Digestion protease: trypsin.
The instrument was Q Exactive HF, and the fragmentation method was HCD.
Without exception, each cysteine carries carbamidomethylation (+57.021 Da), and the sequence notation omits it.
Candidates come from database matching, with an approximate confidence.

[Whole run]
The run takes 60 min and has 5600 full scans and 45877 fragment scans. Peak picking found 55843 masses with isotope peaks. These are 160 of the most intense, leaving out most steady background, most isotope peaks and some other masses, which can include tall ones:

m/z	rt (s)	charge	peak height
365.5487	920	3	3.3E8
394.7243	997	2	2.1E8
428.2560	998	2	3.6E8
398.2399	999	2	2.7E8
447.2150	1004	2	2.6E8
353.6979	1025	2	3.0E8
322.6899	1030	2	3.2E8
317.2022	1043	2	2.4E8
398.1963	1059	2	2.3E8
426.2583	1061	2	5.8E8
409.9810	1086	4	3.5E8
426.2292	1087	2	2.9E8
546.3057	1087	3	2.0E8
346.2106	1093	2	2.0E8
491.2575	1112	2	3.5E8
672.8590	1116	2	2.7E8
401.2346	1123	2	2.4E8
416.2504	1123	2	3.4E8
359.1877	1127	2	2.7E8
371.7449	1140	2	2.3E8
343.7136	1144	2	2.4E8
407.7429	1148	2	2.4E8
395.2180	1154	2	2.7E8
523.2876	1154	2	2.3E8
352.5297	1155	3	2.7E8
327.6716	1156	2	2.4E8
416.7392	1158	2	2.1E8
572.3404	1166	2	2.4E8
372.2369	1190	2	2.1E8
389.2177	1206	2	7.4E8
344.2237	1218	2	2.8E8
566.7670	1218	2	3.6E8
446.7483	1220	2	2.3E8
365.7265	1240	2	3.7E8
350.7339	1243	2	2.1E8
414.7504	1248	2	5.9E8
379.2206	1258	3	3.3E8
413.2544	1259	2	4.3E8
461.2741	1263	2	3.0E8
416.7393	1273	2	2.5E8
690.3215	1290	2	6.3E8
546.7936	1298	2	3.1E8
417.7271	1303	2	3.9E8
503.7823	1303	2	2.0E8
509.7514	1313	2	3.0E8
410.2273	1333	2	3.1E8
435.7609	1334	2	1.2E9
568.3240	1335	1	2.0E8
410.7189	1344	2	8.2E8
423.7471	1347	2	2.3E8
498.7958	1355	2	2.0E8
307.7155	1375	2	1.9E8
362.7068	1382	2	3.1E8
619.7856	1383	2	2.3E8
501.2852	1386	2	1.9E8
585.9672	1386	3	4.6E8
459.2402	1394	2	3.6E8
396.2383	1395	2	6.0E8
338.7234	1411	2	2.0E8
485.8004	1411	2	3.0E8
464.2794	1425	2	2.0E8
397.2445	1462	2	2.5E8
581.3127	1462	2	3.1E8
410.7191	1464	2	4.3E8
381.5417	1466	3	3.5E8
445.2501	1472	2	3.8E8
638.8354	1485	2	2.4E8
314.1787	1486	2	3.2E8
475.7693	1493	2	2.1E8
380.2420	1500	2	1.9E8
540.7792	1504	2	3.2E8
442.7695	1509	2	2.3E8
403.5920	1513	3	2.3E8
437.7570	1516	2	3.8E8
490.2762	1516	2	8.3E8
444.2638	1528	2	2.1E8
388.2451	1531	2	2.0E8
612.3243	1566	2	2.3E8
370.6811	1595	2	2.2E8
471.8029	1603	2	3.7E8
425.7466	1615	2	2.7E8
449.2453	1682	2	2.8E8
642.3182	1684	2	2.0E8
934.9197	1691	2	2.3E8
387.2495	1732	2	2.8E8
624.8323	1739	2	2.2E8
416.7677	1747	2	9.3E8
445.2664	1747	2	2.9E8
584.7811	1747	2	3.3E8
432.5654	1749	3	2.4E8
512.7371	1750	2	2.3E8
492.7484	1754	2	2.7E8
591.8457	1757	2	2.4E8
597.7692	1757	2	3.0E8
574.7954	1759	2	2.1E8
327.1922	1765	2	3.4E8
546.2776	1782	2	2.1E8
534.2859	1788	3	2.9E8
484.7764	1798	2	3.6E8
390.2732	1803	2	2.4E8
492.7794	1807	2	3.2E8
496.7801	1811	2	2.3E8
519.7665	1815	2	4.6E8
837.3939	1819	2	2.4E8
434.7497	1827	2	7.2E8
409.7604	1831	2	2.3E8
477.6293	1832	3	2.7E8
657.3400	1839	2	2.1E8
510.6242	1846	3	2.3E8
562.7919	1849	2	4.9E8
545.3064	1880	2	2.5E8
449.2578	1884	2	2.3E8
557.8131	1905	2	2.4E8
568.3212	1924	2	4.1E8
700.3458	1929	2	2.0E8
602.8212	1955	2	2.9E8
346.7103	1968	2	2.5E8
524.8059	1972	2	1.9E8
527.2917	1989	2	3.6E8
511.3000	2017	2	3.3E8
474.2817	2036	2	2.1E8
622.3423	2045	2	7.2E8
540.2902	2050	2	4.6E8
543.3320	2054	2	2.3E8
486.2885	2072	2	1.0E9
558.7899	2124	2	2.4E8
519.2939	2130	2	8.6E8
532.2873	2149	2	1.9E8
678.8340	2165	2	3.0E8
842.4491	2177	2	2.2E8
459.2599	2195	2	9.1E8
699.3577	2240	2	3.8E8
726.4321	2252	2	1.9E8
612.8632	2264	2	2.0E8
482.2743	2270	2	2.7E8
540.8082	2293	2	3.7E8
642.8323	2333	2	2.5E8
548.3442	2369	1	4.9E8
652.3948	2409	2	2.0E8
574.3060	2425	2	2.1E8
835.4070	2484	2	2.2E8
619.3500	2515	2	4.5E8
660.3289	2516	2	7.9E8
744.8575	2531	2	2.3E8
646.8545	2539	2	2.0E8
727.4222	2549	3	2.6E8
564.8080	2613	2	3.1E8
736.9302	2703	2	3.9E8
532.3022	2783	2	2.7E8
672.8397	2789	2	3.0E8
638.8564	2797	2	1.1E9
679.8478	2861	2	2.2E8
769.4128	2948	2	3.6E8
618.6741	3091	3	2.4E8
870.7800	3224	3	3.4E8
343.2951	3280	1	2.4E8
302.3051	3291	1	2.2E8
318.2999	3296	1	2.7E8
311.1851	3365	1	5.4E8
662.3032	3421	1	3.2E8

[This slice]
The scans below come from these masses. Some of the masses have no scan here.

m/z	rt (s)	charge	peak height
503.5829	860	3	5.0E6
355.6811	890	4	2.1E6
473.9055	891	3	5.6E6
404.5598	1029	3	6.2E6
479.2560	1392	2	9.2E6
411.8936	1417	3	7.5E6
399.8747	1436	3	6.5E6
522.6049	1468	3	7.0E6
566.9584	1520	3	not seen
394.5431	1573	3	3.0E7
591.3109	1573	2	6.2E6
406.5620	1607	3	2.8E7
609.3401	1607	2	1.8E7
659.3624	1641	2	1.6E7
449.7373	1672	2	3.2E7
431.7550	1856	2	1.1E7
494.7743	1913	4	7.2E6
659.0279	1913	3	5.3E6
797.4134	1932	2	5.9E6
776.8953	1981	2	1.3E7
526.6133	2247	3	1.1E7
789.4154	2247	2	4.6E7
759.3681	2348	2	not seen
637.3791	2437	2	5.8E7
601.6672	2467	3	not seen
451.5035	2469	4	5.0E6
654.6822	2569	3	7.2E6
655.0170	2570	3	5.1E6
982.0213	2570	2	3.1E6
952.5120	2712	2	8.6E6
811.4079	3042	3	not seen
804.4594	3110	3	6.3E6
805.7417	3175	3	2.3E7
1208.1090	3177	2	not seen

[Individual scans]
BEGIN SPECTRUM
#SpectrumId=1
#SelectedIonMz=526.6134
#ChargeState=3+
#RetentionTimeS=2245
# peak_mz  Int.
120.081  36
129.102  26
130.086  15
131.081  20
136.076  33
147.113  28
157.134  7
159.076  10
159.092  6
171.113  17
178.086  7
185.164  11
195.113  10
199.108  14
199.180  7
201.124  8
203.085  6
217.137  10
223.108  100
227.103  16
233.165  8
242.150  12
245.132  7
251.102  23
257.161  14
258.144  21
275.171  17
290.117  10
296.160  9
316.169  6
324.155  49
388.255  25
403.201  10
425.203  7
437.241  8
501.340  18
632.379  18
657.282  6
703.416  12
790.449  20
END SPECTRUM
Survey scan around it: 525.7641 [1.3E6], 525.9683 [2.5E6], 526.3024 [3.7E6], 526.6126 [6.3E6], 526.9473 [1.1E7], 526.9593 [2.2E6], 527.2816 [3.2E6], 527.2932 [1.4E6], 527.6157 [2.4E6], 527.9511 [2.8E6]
Candidates, best first:
* SYTPPEISAMILQK (99%)
Peak assignments: 129.102 y1-H2O | 130.086 y1-NH3 | 131.081 internal SA-CO | 136.076 immonium Y | 147.113 y1 | 159.076 internal SA | 171.113 internal TP-CO | 195.113 internal PP | 199.108 internal TP | 201.124 internal IS | 203.085 internal AM | 217.137 internal MI-CO | 223.108 a2 | 227.103 internal PE | 242.150 internal LQ | 245.132 internal MI | 251.102 b2 | 257.161 y2-H2O | 258.144 y2-NH3 | 275.171 y2 | 290.117 internal SAM | 296.160 internal TPP | 316.169 internal AMI | 324.155 a3 | 388.255 y3 | 403.201 internal ISAM | 425.203 internal TPPE | 437.241 internal PPEI | 501.340 y4 | 632.379 y5 | 657.282 b6-H2O | 703.416 y6 | 790.449 y7

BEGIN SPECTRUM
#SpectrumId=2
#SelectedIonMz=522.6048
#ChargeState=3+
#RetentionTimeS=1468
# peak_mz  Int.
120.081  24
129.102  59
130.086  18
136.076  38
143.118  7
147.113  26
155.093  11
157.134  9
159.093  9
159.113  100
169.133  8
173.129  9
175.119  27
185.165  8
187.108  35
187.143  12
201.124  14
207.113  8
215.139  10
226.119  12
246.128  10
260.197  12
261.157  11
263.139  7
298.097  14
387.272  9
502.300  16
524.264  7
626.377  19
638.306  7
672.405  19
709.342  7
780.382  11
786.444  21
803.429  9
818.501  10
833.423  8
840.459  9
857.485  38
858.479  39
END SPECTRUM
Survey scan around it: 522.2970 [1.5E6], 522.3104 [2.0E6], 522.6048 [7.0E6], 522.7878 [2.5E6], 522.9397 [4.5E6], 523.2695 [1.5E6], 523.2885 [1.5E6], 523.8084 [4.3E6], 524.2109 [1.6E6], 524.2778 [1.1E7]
Candidates, best first:
* HCLINAAHQFLNK (99%)
Peak assignments: 120.081 immonium F | 129.102 y1-H2O | 130.086 y1-NH3 | 147.113 y1 | 261.157 y2 | 298.097 b2 | 524.264 b4 | 638.306 b5 | 709.342 b6 | 780.382 b7

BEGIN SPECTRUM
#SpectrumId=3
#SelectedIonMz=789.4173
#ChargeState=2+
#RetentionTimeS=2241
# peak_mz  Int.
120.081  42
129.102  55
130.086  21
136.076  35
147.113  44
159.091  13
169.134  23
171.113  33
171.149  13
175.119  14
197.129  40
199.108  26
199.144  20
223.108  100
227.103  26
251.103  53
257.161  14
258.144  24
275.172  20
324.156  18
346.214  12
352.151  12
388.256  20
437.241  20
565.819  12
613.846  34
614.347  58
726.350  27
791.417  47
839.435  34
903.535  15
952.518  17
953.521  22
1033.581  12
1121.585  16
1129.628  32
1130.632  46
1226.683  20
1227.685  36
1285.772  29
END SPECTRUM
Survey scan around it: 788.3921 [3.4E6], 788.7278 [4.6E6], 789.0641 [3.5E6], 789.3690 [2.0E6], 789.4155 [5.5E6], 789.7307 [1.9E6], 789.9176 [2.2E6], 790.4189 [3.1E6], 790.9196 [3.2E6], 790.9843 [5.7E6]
Same neutral mass as scan 1, at another charge and at about the same time. Recurring here: scan 1's b2, y1, y2 and y3.
Candidates, best first:
* SYTPPEISAMILQK (99%)
Peak assignments: 129.102 y1-H2O | 130.086 y1-NH3 | 136.076 immonium Y | 147.113 y1 | 223.108 a2 | 251.103 b2 | 257.161 y2-H2O | 258.144 y2-NH3 | 275.172 y2 | 324.156 a3 | 352.151 b3 | 388.256 y3 | 437.241 internal PPEI | 613.846 y11²⁺ | 903.535 y8 | 1129.628 y10 | 1226.683 y11

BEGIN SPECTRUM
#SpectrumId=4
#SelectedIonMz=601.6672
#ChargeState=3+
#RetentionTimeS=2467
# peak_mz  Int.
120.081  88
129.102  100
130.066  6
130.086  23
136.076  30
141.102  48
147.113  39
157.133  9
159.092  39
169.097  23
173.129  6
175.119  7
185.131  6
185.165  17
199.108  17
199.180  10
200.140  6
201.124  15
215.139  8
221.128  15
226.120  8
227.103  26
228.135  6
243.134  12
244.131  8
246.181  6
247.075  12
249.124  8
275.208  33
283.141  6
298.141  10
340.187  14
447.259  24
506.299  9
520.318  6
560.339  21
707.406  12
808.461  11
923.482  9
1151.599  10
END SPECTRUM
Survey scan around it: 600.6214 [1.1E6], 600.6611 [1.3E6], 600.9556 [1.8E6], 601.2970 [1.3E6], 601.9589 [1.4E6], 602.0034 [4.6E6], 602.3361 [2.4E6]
Candidates, best first:
* APELLKDLDTFLGDKK (99%)
Peak assignments: 120.081 immonium F | 129.102 y1-H2O | 130.086 y1-NH3 | 141.102 a2 | 147.113 y1 | 169.097 b2 | 199.108 internal PE-CO | 215.139 internal EL-CO | 221.128 internal TF-CO | 227.103 internal PE | 243.134 internal EL | 244.131 internal KD | 249.124 internal TF | 275.208 y2 | 298.141 b3 | 340.187 internal PEL | 447.259 y4 | 506.299 b5-H2O | 560.339 y5 | 707.406 y6 | 808.461 y7 | 923.482 y8 | 1151.599 y10

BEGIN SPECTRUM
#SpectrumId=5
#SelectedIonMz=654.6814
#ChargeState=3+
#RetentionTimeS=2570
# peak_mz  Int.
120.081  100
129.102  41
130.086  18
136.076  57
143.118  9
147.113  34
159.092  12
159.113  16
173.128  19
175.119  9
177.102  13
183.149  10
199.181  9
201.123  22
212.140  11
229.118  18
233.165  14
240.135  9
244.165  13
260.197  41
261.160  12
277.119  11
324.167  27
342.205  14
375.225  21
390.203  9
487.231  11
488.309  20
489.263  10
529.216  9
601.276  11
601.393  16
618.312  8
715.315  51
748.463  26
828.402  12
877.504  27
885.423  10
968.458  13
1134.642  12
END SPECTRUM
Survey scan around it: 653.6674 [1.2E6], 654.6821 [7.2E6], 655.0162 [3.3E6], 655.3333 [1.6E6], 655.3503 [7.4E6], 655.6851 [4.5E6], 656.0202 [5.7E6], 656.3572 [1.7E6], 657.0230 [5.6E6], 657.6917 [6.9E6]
Candidates, best first:
* SVHYNNIGTVEFLLDLK (99%)
Peak assignments: 120.081 immonium F | 129.102 y1-H2O | 130.086 y1-NH3 | 136.076 immonium Y | 147.113 y1 | 159.113 a2 | 173.128 internal TV-CO | 201.123 internal TV | 229.118 internal VE | 233.165 internal FL-CO | 260.197 y2 | 261.160 internal FL | 277.119 internal EF | 324.167 b3 | 342.205 internal LLD | 375.225 y3 | 390.203 internal EFL | 487.231 b4 | 488.309 y4 | 529.216 internal HYNN | 601.276 b5 | 601.393 y5 | 715.315 b6 | 748.463 y6 | 828.402 b7 | 877.504 y7 | 885.423 b8 | 968.458 b9-H2O | 1134.642 y10

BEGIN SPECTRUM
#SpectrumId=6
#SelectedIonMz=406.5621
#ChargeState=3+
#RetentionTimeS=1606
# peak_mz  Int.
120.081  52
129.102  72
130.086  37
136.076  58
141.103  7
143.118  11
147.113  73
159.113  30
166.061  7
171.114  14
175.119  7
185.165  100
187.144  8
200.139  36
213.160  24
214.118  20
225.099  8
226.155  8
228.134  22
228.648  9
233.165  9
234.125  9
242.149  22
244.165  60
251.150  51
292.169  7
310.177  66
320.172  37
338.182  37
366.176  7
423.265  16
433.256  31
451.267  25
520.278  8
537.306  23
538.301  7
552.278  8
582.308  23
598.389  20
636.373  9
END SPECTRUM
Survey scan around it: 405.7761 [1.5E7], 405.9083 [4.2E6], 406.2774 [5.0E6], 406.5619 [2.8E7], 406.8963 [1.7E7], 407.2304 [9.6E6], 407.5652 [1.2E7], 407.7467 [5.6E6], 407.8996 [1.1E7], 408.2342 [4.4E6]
Candidates, best first:
* LHSIMVNIYK (99%)
Peak assignments: 129.102 y1-H2O | 130.086 y1-NH3 | 136.076 immonium Y | 147.113 y1 | 200.139 internal NI-CO | 214.118 internal VN | 225.099 internal HS | 228.134 internal NI | 251.150 b2 | 292.169 y2-H2O | 310.177 y2 | 320.172 b3-H2O | 338.182 b3 | 423.265 y3 | 433.256 b4-H2O | 451.267 b4 | 520.278 y4-NH3 | 537.306 y4 | 582.308 b5 | 636.373 y5

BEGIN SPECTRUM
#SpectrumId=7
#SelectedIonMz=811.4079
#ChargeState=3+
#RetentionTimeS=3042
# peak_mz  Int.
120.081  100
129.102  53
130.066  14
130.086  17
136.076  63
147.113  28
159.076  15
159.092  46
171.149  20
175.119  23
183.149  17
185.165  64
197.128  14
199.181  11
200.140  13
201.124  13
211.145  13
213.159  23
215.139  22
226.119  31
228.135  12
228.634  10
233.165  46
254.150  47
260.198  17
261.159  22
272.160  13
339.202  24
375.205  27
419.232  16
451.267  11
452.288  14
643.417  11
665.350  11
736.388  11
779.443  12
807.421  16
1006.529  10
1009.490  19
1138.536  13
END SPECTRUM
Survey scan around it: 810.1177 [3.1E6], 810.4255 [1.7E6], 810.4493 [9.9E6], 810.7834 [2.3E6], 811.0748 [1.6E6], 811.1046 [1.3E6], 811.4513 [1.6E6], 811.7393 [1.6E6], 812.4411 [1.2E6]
Candidates, best first:
* VISAVTYIADM[Oxidation]LEDDTNLYLR as its M+1 isotope (90%)
Peak assignments: 136.076 immonium Y | 175.119 y1 | 185.165 a2 | 213.159 b2 | 254.150 internal ISA-H2O | 272.160 internal ISA | 451.267 y3 | 452.288 b5-H2O | 779.443 y6 | 1009.490 y8 | 1138.536 y9

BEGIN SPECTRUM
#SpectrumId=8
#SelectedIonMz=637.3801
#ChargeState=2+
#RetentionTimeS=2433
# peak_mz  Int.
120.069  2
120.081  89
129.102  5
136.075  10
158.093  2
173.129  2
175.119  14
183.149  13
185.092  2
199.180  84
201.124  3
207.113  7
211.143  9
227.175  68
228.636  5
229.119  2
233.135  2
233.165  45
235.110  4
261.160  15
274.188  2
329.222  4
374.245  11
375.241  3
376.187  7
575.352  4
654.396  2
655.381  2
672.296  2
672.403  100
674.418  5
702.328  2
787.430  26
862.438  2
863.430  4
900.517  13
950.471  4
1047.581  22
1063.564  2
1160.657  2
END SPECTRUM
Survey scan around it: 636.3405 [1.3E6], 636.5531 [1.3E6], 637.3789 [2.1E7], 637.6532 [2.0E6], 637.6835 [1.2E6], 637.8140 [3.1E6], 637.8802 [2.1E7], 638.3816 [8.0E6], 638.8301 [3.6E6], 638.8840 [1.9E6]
Candidates, best first:
* ILFIDPSLTVR (99%)
Peak assignments: 120.081 immonium F | 158.093 y1-NH3 | 173.129 internal SL-CO | 175.119 y1 | 185.092 internal PS | 199.180 a2 | 201.124 internal SL | 227.175 b2 | 229.119 internal ID | 233.165 internal LF-CO | 261.160 internal LF | 274.188 y2 | 374.245 b3 | 376.187 internal FID | 575.352 y5 | 654.396 y6-H2O | 655.381 y6-NH3 | 672.403 y6 | 787.430 y7 | 900.517 y8 | 1047.581 y9 | 1160.657 y10

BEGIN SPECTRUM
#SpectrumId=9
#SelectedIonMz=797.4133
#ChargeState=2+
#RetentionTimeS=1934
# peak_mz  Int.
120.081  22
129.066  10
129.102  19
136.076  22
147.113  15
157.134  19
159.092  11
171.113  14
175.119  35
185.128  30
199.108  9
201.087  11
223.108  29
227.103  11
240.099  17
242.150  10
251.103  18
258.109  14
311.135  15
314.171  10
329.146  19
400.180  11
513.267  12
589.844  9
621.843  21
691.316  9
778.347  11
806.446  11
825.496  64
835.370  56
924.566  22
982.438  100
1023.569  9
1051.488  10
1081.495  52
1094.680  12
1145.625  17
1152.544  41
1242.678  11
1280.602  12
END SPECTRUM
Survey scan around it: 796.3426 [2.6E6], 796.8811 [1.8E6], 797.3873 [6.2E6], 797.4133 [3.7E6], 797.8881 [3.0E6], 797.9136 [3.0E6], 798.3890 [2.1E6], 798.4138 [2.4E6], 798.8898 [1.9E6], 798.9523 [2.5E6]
Relative to scan 3, the neutral mass is about 15.99 Da heavier. The peaks in common include that scan's b2 and y1. Moved by the same mass, divided by the ion's charge: scan 3's y10 to 1145.625, y11 to 1242.678, y11²⁺ to 621.843.
Candidates, best first:
* SYTPPEISAM[Oxidation]ILQK (90%)
Peak assignments: 129.102 y1-H2O | 136.076 immonium Y | 147.113 y1 | 223.108 a2 | 251.103 b2 | 589.844 y11-CH4SO²⁺ | 621.843 y11²⁺ | 806.446 y7 | 1145.625 y10 | 1242.678 y11

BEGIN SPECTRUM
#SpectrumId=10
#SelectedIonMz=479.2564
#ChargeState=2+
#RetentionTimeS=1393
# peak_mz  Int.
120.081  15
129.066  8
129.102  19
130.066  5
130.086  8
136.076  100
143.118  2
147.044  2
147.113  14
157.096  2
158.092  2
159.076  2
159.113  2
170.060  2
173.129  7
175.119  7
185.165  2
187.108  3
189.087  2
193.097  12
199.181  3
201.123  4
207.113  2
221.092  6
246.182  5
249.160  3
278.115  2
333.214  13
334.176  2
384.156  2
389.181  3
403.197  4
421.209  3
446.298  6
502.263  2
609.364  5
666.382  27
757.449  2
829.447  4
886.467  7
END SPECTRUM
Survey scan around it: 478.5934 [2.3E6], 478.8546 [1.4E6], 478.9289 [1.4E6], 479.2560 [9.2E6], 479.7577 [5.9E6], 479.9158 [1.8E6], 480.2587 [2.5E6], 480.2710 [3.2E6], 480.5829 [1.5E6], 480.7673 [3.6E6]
Candidates, best first:
* AGYGYISVK (99%)
Peak assignments: 129.066 b2 | 129.102 y1-H2O | 130.086 y1-NH3 | 136.076 immonium Y | 147.113 y1 | 159.113 internal SV-CO | 173.129 internal IS-CO | 187.108 internal SV | 193.097 internal GY-CO | 201.123 internal IS | 221.092 internal GY | 246.182 y2 | 278.115 internal GYG | 333.214 y3 | 334.176 internal GYI | 384.156 internal YGY | 421.209 internal GYIS | 446.298 y4 | 609.364 y5 | 666.382 y6 | 829.447 y7 | 886.467 y8

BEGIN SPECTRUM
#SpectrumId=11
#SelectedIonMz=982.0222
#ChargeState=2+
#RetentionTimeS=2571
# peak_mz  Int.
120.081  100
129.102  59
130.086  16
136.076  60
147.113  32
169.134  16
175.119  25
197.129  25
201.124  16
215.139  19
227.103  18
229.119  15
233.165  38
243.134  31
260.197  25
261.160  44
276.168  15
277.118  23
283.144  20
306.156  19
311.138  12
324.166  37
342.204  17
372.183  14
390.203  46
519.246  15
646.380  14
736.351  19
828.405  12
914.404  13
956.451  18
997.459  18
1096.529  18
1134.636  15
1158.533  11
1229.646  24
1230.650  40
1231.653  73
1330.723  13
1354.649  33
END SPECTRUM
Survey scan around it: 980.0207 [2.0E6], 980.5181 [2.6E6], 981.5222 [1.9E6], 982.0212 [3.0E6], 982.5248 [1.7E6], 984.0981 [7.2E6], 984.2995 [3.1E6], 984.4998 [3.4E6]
Candidates, best first:
* SVHYNNIGTVEFLLDLK as its M+1 isotope (75%)
* something else (25%)
Peak assignments: 120.081 immonium F | 129.102 y1-H2O | 130.086 y1-NH3 | 136.076 immonium Y | 147.113 y1 | 260.197 y2 | 306.156 b3-H2O | 324.166 b3 | 342.204 internal LLD | 390.203 internal EFL | 828.405 b7 | 1134.636 y10

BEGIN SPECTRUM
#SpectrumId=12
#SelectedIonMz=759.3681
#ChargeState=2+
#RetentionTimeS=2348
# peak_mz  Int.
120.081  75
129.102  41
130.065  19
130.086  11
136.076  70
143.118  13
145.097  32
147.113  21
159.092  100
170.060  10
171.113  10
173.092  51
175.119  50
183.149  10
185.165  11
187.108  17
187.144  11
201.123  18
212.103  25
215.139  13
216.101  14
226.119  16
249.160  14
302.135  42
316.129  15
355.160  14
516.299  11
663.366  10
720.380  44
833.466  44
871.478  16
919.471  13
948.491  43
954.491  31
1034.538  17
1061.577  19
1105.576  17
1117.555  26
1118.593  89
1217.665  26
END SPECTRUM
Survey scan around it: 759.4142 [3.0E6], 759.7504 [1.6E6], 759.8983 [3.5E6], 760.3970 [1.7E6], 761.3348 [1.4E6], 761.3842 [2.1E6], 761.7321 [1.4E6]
Candidates, best first:
* DVWYSTSYLLDR (90%)
Peak assignments: 136.076 immonium Y | 159.092 immonium W | 175.119 y1 | 187.108 a2 | 954.491 y8 | 1117.555 y9

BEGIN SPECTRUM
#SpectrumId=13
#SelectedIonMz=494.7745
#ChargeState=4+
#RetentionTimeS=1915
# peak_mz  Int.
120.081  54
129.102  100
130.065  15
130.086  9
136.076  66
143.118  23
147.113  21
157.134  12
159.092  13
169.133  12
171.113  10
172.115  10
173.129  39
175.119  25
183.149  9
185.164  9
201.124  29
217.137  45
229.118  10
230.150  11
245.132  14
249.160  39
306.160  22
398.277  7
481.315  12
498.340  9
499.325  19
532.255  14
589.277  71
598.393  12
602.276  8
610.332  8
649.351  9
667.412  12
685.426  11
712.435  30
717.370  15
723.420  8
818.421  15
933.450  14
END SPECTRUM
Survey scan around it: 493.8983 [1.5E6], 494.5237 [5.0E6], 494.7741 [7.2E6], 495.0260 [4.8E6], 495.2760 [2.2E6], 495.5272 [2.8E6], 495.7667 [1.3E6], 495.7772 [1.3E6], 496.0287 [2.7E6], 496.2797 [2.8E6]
Candidates, best first:
* KLGVTVSLMLDTKGPEMR as its M+1 isotope (99%)
Peak assignments: 175.119 y1 | 306.160 y2 | 398.277 b4 | 481.315 b5-H2O | 499.325 b5 | 532.255 y4 | 589.277 y5 | 598.393 b6 | 667.412 b7-H2O | 685.426 b7 | 717.370 y6 | 818.421 y7 | 933.450 y8

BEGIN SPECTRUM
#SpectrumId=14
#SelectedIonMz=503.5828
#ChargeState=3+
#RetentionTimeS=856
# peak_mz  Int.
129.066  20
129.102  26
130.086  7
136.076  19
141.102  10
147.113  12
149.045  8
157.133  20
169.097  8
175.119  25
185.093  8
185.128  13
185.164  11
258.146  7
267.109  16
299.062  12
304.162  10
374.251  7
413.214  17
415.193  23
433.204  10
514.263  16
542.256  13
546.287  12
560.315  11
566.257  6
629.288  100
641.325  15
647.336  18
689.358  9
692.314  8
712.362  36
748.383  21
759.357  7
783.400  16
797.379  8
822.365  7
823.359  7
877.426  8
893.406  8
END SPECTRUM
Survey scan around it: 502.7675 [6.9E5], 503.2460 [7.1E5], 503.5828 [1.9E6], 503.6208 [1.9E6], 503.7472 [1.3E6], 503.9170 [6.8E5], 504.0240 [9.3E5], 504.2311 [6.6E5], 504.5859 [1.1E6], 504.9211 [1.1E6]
Candidates, best first:
* REEVDPAAVEHEK (99%)
Peak assignments: 129.102 y1-H2O | 130.086 y1-NH3 | 141.102 internal PA-CO | 147.113 y1 | 169.097 internal PA | 258.146 y2-H2O | 267.109 internal EH | 413.214 y3 | 415.193 b3 | 514.263 b4 | 542.256 y4 | 629.288 b5 | 641.325 y5 | 712.362 y6 | 783.400 y7 | 797.379 b7

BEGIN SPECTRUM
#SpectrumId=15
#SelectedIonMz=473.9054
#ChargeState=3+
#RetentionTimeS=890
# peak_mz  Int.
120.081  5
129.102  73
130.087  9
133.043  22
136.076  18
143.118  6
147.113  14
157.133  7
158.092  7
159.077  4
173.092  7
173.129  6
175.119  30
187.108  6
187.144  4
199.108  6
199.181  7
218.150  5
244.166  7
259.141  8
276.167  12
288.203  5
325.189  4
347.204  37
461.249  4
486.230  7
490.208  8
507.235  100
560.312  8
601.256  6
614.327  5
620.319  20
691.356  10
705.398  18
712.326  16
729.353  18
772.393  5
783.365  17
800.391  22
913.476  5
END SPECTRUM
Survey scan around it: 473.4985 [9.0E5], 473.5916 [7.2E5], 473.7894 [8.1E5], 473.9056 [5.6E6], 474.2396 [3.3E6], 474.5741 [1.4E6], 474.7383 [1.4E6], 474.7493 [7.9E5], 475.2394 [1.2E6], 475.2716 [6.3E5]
Candidates, best first:
* KDRVDDALCATR (99%)
Peak assignments: 133.043 immonium C(cam) | 158.092 y1-NH3 | 173.092 internal AT | 175.119 y1 | 259.141 y2-NH3 | 276.167 y2 | 347.204 y3 | 486.230 internal DRVD | 490.208 y4-NH3 | 507.235 y4 | 614.327 b5 | 620.319 y5 | 691.356 y6 | 712.326 b6-NH3 | 729.353 b6 | 772.393 a7 | 783.365 b7-NH3 | 800.391 b7 | 913.476 b8

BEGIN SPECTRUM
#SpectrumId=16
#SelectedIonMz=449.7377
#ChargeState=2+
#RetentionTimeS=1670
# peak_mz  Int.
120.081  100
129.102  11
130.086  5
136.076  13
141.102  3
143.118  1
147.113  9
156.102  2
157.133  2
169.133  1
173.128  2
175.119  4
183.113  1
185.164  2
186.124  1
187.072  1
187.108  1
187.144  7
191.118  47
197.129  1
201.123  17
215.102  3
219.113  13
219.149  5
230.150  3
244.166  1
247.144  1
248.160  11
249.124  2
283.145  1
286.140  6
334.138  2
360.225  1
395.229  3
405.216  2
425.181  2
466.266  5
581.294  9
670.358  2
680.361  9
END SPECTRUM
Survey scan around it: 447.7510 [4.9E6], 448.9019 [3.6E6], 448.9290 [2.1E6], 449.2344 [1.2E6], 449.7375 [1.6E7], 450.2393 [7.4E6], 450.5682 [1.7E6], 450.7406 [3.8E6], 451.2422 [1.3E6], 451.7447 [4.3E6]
Candidates, best first:
* AFVDAFTK (99%)
Peak assignments: 120.081 immonium F | 129.102 y1-H2O | 130.086 y1-NH3 | 147.113 y1 | 187.072 internal DA | 187.108 internal VD-CO | 191.118 a2 | 215.102 internal VD | 219.113 b2 | 219.149 internal FV-CO | 230.150 y2-H2O | 247.144 internal FV | 248.160 y2 | 249.124 internal FT | 286.140 internal VDA | 334.138 internal DAF | 395.229 y3 | 405.216 y7-H2O²⁺ | 466.266 y4 | 581.294 y5 | 680.361 y6

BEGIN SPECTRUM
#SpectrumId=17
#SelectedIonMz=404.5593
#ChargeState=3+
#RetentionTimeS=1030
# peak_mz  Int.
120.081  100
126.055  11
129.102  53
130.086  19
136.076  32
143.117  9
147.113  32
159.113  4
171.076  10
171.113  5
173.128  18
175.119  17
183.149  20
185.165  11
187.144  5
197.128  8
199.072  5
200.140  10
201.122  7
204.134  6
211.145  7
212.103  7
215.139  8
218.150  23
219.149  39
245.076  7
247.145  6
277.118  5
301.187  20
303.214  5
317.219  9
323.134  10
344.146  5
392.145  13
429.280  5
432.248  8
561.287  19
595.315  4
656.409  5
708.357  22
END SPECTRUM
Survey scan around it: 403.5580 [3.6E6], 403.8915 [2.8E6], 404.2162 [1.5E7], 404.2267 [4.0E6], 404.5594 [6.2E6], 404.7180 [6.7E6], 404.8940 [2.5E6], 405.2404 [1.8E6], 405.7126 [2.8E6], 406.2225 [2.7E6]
Candidates, best first:
* ESIEPNLKPGK (95%)
Peak assignments: 129.102 y1-H2O | 130.086 y1-NH3 | 147.113 y1 | 199.072 b2-H2O | 204.134 y2 | 301.187 y3 | 429.280 y4 | 656.409 y6

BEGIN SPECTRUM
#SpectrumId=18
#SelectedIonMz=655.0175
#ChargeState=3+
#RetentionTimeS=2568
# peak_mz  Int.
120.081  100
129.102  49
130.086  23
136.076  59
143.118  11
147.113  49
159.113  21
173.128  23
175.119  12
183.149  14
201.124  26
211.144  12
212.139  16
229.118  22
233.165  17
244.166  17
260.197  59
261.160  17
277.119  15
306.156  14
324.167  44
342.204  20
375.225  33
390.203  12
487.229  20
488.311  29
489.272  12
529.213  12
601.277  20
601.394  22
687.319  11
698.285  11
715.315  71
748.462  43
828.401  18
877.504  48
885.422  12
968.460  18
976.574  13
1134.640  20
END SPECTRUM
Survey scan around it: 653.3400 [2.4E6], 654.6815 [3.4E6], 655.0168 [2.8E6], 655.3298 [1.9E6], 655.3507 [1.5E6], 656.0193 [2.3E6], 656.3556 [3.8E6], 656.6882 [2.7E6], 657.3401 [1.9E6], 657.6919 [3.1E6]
Candidates, best first:
* SVHYNNIGTVEFLLDLK as its M+1 isotope (99%)
Peak assignments: 120.081 immonium F | 129.102 y1-H2O | 130.086 y1-NH3 | 136.076 immonium Y | 147.113 y1 | 159.113 a2 | 173.128 internal TV-CO | 201.124 internal TV | 229.118 internal VE | 233.165 internal FL-CO | 260.197 y2 | 261.160 internal FL | 277.119 internal EF | 306.156 b3-H2O | 324.167 b3 | 342.204 internal LLD | 375.225 y3 | 390.203 internal EFL | 487.229 b4 | 488.311 y4 | 489.272 internal VEFL | 529.213 internal HYNN | 601.277 b5 | 601.394 y5 | 687.319 a6 | 698.285 b6-NH3 | 715.315 b6 | 748.462 y6 | 828.401 b7 | 877.504 y7 | 885.422 b8 | 968.460 b9-H2O | 976.574 y8 | 1134.640 y10

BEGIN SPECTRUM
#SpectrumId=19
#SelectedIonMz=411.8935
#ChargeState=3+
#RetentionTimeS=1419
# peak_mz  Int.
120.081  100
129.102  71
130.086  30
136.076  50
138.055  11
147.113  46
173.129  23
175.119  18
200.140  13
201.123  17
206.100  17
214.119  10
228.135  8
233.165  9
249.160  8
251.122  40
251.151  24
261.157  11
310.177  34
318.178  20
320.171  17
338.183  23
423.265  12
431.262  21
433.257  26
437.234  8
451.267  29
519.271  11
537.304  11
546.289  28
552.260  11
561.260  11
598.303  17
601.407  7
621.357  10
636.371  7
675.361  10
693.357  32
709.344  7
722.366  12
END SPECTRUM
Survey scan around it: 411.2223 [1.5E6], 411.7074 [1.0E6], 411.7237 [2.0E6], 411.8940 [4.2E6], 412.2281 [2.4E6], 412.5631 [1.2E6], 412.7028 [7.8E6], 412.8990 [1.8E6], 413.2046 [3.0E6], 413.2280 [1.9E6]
Against scan 6, the neutral mass is about 15.99 Da heavier. The peaks in common include that scan's b2, b3, b4, y1, y2, y3, y4 and y5. Moved by the same mass: that scan's b5 to 598.303.
Candidates, best first:
* LHSIM[Oxidation]VNIYK (99%)
Peak assignments: 129.102 y1-H2O | 130.086 y1-NH3 | 136.076 immonium Y | 147.113 y1 | 251.151 b2 | 310.177 y2 | 320.171 b3-H2O | 338.183 b3 | 423.265 y3 | 433.257 b4-H2O | 451.267 b4 | 537.304 y4 | 598.303 b5 | 636.371 y5
Likely co-fragmented peptide: MFDIGNK (2+, m/z 412.70): 261.157 y2 | 318.178 y3 | 431.262 y4 | 546.289 y5 | 693.357 y6

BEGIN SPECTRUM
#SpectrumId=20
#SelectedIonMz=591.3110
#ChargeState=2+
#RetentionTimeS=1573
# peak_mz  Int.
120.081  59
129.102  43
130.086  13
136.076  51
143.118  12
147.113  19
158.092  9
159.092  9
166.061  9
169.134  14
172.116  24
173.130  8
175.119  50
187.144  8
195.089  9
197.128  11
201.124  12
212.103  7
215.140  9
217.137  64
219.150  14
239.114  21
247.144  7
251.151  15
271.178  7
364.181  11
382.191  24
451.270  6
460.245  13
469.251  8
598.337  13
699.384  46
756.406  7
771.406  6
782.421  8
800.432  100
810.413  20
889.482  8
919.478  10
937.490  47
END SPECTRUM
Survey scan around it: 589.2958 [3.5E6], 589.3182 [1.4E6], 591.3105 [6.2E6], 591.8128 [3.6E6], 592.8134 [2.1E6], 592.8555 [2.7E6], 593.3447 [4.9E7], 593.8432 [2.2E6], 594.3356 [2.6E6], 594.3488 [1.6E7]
Candidates, best first:
* MIHTTFYIR (99%)
Peak assignments: 120.081 immonium F | 136.076 immonium Y | 158.092 y1-NH3 | 175.119 y1 | 217.137 a2 | 239.114 internal HT | 251.151 internal IH | 271.178 y2-NH3 | 364.181 b3-H2O | 382.191 b3 | 451.270 y3 | 460.245 y7-H2O²⁺ | 469.251 y7²⁺ | 598.337 y4 | 699.384 y5 | 782.421 y6-H2O | 800.432 y6 | 919.478 y7-H2O | 937.490 y7

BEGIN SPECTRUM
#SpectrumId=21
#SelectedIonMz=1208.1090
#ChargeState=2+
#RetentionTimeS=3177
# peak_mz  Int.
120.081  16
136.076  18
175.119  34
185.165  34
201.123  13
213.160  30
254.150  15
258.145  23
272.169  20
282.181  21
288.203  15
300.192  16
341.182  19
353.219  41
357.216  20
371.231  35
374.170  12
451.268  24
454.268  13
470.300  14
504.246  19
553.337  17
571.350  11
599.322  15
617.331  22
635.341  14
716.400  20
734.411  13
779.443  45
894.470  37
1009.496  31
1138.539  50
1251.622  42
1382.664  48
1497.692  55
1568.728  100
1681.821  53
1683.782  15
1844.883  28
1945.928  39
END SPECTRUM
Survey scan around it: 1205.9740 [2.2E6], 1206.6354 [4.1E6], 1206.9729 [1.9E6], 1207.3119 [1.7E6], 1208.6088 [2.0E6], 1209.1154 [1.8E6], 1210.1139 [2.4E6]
Candidates, best first:
* VISAVTYIADMLEDDTNLYLR (99%)
Peak assignments: 136.076 immonium Y | 175.119 y1 | 185.165 a2 | 201.123 internal IS | 213.160 b2 | 258.145 internal SAV | 282.181 b3-H2O | 288.203 y2 | 300.192 b3 | 353.219 b4-H2O | 371.231 b4 | 451.268 y3 | 470.300 b5 | 553.337 b6-H2O | 571.350 b6 | 716.400 b7-H2O | 734.411 b7 | 779.443 y6 | 894.470 y7 | 1009.496 y8 | 1138.539 y9 | 1251.622 y10 | 1382.664 y11 | 1497.692 y12 | 1568.728 y13 | 1681.821 y14 | 1844.883 y15 | 1945.928 y16

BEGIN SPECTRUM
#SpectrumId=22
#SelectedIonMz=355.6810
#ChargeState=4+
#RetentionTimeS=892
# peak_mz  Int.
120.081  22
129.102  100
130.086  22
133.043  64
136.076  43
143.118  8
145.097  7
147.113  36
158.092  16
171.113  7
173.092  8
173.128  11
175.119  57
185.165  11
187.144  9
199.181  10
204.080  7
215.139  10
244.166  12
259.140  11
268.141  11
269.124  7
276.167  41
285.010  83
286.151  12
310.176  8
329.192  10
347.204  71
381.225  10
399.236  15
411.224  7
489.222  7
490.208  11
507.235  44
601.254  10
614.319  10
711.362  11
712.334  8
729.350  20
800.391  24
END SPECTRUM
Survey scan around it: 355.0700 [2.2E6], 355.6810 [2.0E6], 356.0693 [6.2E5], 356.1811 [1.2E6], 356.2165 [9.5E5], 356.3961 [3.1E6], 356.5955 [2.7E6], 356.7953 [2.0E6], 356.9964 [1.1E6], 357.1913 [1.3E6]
The same neutral mass as scan 15, at another charge and at about the same time. Shared peaks include that scan's b6, b7, y1, y2, y3 and y4.
Candidates, best first:
* KDRVDDALCATR (99%)
Peak assignments: 133.043 immonium C(cam) | 158.092 y1-NH3 | 175.119 y1 | 259.140 y2-NH3 | 276.167 y2 | 329.192 y3-H2O | 347.204 y3 | 489.222 y4-H2O | 490.208 y4-NH3 | 507.235 y4 | 729.350 b6 | 800.391 b7

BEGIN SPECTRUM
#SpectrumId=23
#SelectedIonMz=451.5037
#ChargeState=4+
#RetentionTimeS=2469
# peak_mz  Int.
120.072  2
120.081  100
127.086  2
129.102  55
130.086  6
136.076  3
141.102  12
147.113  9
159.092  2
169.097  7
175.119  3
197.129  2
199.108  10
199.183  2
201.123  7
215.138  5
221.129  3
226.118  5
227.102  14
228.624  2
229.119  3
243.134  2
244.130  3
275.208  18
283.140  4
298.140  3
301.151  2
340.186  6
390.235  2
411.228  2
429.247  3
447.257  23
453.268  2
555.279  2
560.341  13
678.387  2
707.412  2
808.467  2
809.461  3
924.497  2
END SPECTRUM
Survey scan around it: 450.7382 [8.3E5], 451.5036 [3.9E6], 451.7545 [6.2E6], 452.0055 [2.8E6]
The same neutral mass as scan 4, at another charge and at about the same time. Recurring here: that scan's b2, b3, y1, y2, y4, y5 and y6.
Candidates, best first:
* APELLKDLDTFLGDKK (99%)
Peak assignments: 120.081 immonium F | 129.102 y1-H2O | 130.086 y1-NH3 | 141.102 a2 | 147.113 y1 | 169.097 b2 | 199.108 internal PE-CO | 201.123 internal DL-CO | 215.138 internal EL-CO | 227.102 internal PE | 229.119 internal DL | 243.134 internal EL | 244.130 internal KD | 275.208 y2 | 298.140 b3 | 301.151 internal GDK | 340.186 internal PEL | 390.235 y3 | 411.228 b4 | 429.247 y4-H2O | 447.257 y4 | 453.268 internal PELL | 560.341 y5 | 707.412 y6

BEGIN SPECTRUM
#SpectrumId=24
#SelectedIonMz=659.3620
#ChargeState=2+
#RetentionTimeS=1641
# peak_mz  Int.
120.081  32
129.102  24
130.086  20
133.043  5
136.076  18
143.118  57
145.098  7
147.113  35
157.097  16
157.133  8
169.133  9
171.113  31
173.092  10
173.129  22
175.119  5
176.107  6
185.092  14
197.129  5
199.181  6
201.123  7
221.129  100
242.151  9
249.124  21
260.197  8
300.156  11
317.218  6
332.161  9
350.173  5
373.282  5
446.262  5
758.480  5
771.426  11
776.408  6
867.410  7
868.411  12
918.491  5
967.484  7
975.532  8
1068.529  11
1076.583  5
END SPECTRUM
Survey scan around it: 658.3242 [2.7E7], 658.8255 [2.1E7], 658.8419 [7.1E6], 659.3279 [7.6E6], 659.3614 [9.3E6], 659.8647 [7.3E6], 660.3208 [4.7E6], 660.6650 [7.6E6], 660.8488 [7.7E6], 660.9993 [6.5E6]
Candidates, best first:
* GIATGCANSILIK (99%)
Peak assignments: 129.102 y1-H2O | 130.086 y1-NH3 | 133.043 immonium C(cam) | 143.118 a2 | 147.113 y1 | 171.113 b2 | 242.151 b3 | 260.197 y2 | 373.282 y3 | 758.480 y7 | 975.532 y9 | 1076.583 y10

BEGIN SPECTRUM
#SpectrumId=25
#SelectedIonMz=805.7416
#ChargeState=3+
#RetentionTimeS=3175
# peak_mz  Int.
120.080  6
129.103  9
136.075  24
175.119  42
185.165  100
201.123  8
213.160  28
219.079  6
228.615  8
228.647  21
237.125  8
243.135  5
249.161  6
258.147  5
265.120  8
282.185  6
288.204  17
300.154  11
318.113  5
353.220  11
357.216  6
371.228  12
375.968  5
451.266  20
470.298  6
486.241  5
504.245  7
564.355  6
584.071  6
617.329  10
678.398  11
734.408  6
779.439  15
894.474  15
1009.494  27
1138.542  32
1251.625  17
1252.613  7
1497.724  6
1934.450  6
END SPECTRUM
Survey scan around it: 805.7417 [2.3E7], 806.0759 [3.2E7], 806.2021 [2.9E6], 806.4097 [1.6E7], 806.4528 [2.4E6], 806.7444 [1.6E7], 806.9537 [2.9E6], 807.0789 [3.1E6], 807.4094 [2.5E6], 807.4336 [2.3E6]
Same neutral mass as scan 21, at another charge and at about the same time. Recurring here: scan 21's y1, y2, y3, y6, y7, y8, y9 and y10.
Candidates, best first:
* VISAVTYIADMLEDDTNLYLR (99%)
Peak assignments: 136.075 immonium Y | 175.119 y1 | 185.165 a2 | 201.123 internal IS | 213.160 b2 | 237.125 internal TY-CO | 243.135 internal LE | 258.147 internal SAV | 265.120 internal TY | 282.185 b3-H2O | 288.204 y2 | 300.154 internal IAD | 318.113 internal ADM | 353.220 b4-H2O | 371.228 b4 | 451.266 y3 | 470.298 b5 | 564.355 y4 | 678.398 y5 | 734.408 b7 | 779.439 y6 | 894.474 y7 | 1009.494 y8 | 1138.542 y9 | 1251.625 y10

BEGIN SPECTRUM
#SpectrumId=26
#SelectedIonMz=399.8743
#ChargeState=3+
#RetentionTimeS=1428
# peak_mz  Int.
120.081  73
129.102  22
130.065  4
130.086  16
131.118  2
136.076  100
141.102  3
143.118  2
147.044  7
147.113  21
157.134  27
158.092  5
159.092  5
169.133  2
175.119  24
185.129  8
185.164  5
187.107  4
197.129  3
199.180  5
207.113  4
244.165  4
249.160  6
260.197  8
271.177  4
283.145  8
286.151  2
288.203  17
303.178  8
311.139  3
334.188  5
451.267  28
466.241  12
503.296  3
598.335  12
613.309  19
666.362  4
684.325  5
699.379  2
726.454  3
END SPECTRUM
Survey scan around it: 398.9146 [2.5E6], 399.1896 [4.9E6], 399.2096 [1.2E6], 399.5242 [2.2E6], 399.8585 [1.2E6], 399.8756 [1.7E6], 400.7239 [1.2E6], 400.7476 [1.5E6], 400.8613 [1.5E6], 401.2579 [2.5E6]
Against scan 20, the neutral mass is about 15.99 Da heavier. Recurring here: scan 20's y1, y3, y4 and y5.
Candidates, best first:
* M[Oxidation]IHTTFYIR (99%)
Peak assignments: 120.081 immonium F | 136.076 immonium Y | 158.092 y1-NH3 | 175.119 y1 | 197.129 b2-CH4SO | 271.177 y2-NH3 | 283.145 internal FY-CO | 288.203 y2 | 311.139 internal FY | 334.188 b3-CH4SO | 451.267 y3 | 598.335 y4 | 699.379 y5

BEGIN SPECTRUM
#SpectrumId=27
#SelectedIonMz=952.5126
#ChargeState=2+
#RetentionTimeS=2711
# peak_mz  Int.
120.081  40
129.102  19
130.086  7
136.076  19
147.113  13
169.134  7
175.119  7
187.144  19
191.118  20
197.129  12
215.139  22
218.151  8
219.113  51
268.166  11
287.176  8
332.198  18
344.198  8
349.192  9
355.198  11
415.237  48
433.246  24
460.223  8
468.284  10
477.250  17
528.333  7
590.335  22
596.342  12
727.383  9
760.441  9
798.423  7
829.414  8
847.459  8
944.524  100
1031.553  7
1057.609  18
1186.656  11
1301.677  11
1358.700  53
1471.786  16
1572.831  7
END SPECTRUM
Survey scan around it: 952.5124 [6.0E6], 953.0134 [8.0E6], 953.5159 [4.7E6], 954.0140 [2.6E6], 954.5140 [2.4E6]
Candidates, best first:
* FALTIGDELPSGIIQMAK (99%)
Peak assignments: 120.081 immonium F | 129.102 y1-H2O | 130.086 y1-NH3 | 147.113 y1 | 187.144 internal LT-CO | 191.118 a2 | 197.129 internal LT-H2O | 215.139 internal LT | 218.151 y2 | 219.113 b2 | 332.198 b3 | 349.192 y3 | 355.198 internal LPSG | 415.237 b4-H2O | 433.246 b4 | 460.223 y4-NH3 | 468.284 internal PSGII | 477.250 y4 | 590.335 y5 | 596.342 internal PSGIIQ | 760.441 y7 | 829.414 b8-H2O | 944.524 y9 | 1057.609 y10 | 1186.656 y11 | 1301.677 y12 | 1358.700 y13 | 1471.786 y14 | 1572.831 y15

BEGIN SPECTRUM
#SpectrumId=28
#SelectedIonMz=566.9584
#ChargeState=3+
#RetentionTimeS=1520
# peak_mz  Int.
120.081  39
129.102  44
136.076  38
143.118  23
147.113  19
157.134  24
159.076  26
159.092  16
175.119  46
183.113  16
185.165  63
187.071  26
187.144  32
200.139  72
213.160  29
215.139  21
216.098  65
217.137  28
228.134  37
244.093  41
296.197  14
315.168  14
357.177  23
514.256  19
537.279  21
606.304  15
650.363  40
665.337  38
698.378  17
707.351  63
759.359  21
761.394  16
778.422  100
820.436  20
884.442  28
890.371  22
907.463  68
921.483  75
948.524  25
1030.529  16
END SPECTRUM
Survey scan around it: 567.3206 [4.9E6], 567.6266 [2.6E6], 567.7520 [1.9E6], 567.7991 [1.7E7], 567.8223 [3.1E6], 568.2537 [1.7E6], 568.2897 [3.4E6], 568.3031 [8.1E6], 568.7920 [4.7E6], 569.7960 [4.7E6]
Candidates, best first:
* TNVLTASQGEAIMAHR (90%)
Peak assignments: 175.119 y1 | 216.098 b2 | 315.168 b3 | 514.256 y4 | 698.378 y6 | 884.442 y8
Likely co-fragmented peptide: NLEINGVGYR (2+, m/z 567.80): 228.134 b2 | 357.177 b3 | 665.337 y6 | 778.422 y7 | 907.463 y8

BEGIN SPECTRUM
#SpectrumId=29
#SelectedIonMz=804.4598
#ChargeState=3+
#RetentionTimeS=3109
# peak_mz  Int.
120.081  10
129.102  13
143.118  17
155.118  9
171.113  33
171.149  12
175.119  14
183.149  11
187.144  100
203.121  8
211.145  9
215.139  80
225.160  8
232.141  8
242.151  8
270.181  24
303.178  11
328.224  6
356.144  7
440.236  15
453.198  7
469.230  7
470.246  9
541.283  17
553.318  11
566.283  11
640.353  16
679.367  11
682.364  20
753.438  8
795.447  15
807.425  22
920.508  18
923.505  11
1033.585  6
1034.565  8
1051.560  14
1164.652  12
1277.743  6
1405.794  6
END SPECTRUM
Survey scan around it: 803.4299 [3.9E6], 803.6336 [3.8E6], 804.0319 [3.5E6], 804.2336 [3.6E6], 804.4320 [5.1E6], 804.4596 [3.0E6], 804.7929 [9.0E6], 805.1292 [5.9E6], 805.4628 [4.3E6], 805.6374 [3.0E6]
Candidates, best first:
* TLLPPEELLQILQQIELHAGR (99%)
Peak assignments: 175.119 y1 | 183.149 internal LP-CO | 187.144 a2 | 211.145 internal LP | 215.139 b2 | 232.141 y2 | 242.151 internal LQ | 303.178 y3 | 328.224 b3 | 356.144 internal PEE | 440.236 y4 | 453.198 internal PPEE | 469.230 internal PEEL | 553.318 y5 | 566.283 internal PPEEL | 679.367 internal PPEELL | 682.364 y6 | 795.447 y7 | 923.505 y8 | 1051.560 y9 | 1164.652 y10 | 1277.743 y11 | 1405.794 y12

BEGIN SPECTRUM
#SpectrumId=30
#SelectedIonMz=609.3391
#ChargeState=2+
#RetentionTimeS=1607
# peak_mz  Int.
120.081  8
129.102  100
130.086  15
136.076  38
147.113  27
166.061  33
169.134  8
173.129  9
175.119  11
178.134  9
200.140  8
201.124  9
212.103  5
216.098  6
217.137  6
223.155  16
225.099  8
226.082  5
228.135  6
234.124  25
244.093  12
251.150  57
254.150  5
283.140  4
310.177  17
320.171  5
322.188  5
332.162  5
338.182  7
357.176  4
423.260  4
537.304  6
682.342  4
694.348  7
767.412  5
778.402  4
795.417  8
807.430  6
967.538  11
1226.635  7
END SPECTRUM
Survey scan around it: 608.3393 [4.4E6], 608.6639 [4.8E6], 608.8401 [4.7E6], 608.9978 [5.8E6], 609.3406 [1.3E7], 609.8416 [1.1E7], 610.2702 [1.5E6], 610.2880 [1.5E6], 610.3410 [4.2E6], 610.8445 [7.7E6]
The same neutral mass as scan 6, at another charge and at about the same time. The peaks in common include that scan's b2, b3, y1, y2, y3 and y4.
Candidates, best first:
* LHSIMVNIYK (99%)
Peak assignments: 129.102 y1-H2O | 130.086 y1-NH3 | 136.076 immonium Y | 147.113 y1 | 173.129 internal SI-CO | 200.140 internal NI-CO | 201.124 internal SI | 223.155 a2 | 225.099 internal HS | 228.135 internal NI | 251.150 b2 | 310.177 y2 | 320.171 b3-H2O | 332.162 internal SIM | 338.182 b3 | 423.260 y3 | 537.304 y4 | 767.412 y6 | 795.417 b7

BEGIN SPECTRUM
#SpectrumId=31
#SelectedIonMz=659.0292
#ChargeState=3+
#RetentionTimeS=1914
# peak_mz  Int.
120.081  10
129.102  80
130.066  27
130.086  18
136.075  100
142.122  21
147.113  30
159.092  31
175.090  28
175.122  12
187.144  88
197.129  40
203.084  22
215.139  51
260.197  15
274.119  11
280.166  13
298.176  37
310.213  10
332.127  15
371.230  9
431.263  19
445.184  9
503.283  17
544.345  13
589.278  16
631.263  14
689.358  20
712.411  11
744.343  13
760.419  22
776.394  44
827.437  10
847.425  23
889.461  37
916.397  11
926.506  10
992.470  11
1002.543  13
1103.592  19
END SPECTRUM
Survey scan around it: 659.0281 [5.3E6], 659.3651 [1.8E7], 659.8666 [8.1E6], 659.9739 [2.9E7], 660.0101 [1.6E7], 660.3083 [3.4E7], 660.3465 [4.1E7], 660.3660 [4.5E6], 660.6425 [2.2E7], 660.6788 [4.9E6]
Candidates, best first:
* KLGVTVSLMLDTKGPEMR (60%)
* something else (40%)
Peak assignments: 175.122 y1 | 589.278 y5 | 689.358 y12²⁺

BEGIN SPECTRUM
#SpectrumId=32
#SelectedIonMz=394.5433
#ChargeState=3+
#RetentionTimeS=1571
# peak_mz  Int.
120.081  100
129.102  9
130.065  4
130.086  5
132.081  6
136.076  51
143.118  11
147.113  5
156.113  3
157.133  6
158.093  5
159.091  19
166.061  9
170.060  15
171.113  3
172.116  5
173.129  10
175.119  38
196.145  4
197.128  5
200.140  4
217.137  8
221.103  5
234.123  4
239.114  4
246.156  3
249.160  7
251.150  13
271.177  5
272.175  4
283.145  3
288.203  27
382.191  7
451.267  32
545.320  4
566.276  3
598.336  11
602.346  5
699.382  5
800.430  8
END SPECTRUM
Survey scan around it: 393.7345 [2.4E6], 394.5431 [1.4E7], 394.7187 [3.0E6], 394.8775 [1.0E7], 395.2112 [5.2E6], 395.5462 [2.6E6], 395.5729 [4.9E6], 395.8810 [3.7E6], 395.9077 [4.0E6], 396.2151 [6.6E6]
Same neutral mass as scan 20, in a different charge state and at about the same time. Shared peaks include scan 20's b3, y1, y3, y4, y5 and y6.
Candidates, best first:
* MIHTTFYIR (99%)
Peak assignments: 120.081 immonium F | 136.076 immonium Y | 158.093 y1-NH3 | 175.119 y1 | 217.137 a2 | 221.103 internal HT-H2O | 239.114 internal HT | 251.150 internal IH | 271.177 y2-NH3 | 288.203 y2 | 382.191 b3 | 451.267 y3 | 566.276 b5-H2O | 598.336 y4 | 699.382 y5 | 800.430 y6

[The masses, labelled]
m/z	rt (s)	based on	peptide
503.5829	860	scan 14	REEVDPAAVEHEK
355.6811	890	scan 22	KDRVDDALCATR
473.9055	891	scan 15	KDRVDDALCATR
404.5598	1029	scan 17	ESIEPNLKPGK
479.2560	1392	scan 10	AGYGYISVK
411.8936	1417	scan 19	LHSIM[Oxidation]VNIYK
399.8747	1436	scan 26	M[Oxidation]IHTTFYIR
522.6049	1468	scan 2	HCLINAAHQFLNK
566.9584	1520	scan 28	TNVLTASQGEAIMAHR
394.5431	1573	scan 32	MIHTTFYIR
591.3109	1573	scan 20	MIHTTFYIR
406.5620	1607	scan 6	LHSIMVNIYK
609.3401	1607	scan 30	LHSIMVNIYK
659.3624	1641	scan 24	GIATGCANSILIK
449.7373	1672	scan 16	AFVDAFTK
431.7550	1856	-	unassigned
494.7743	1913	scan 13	KLGVTVSLMLDTKGPEMR as its M+1 isotope
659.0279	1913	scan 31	KLGVTVSLMLDTKGPEMR (uncertain)
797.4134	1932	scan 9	SYTPPEISAM[Oxidation]ILQK
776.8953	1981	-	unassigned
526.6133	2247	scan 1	SYTPPEISAMILQK
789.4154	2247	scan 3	SYTPPEISAMILQK
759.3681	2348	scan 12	DVWYSTSYLLDR
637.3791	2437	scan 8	ILFIDPSLTVR
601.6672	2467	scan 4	APELLKDLDTFLGDKK
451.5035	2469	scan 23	APELLKDLDTFLGDKK
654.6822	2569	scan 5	SVHYNNIGTVEFLLDLK
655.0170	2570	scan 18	SVHYNNIGTVEFLLDLK as its M+1 isotope
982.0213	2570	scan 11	SVHYNNIGTVEFLLDLK as its M+1 isotope (uncertain)
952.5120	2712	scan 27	FALTIGDELPSGIIQMAK
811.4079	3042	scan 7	VISAVTYIADM[Oxidation]LEDDTNLYLR as its M+1 isotope
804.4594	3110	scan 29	TLLPPEELLQILQQIELHAGR
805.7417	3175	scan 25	VISAVTYIADMLEDDTNLYLR
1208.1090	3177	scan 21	VISAVTYIADMLEDDTNLYLR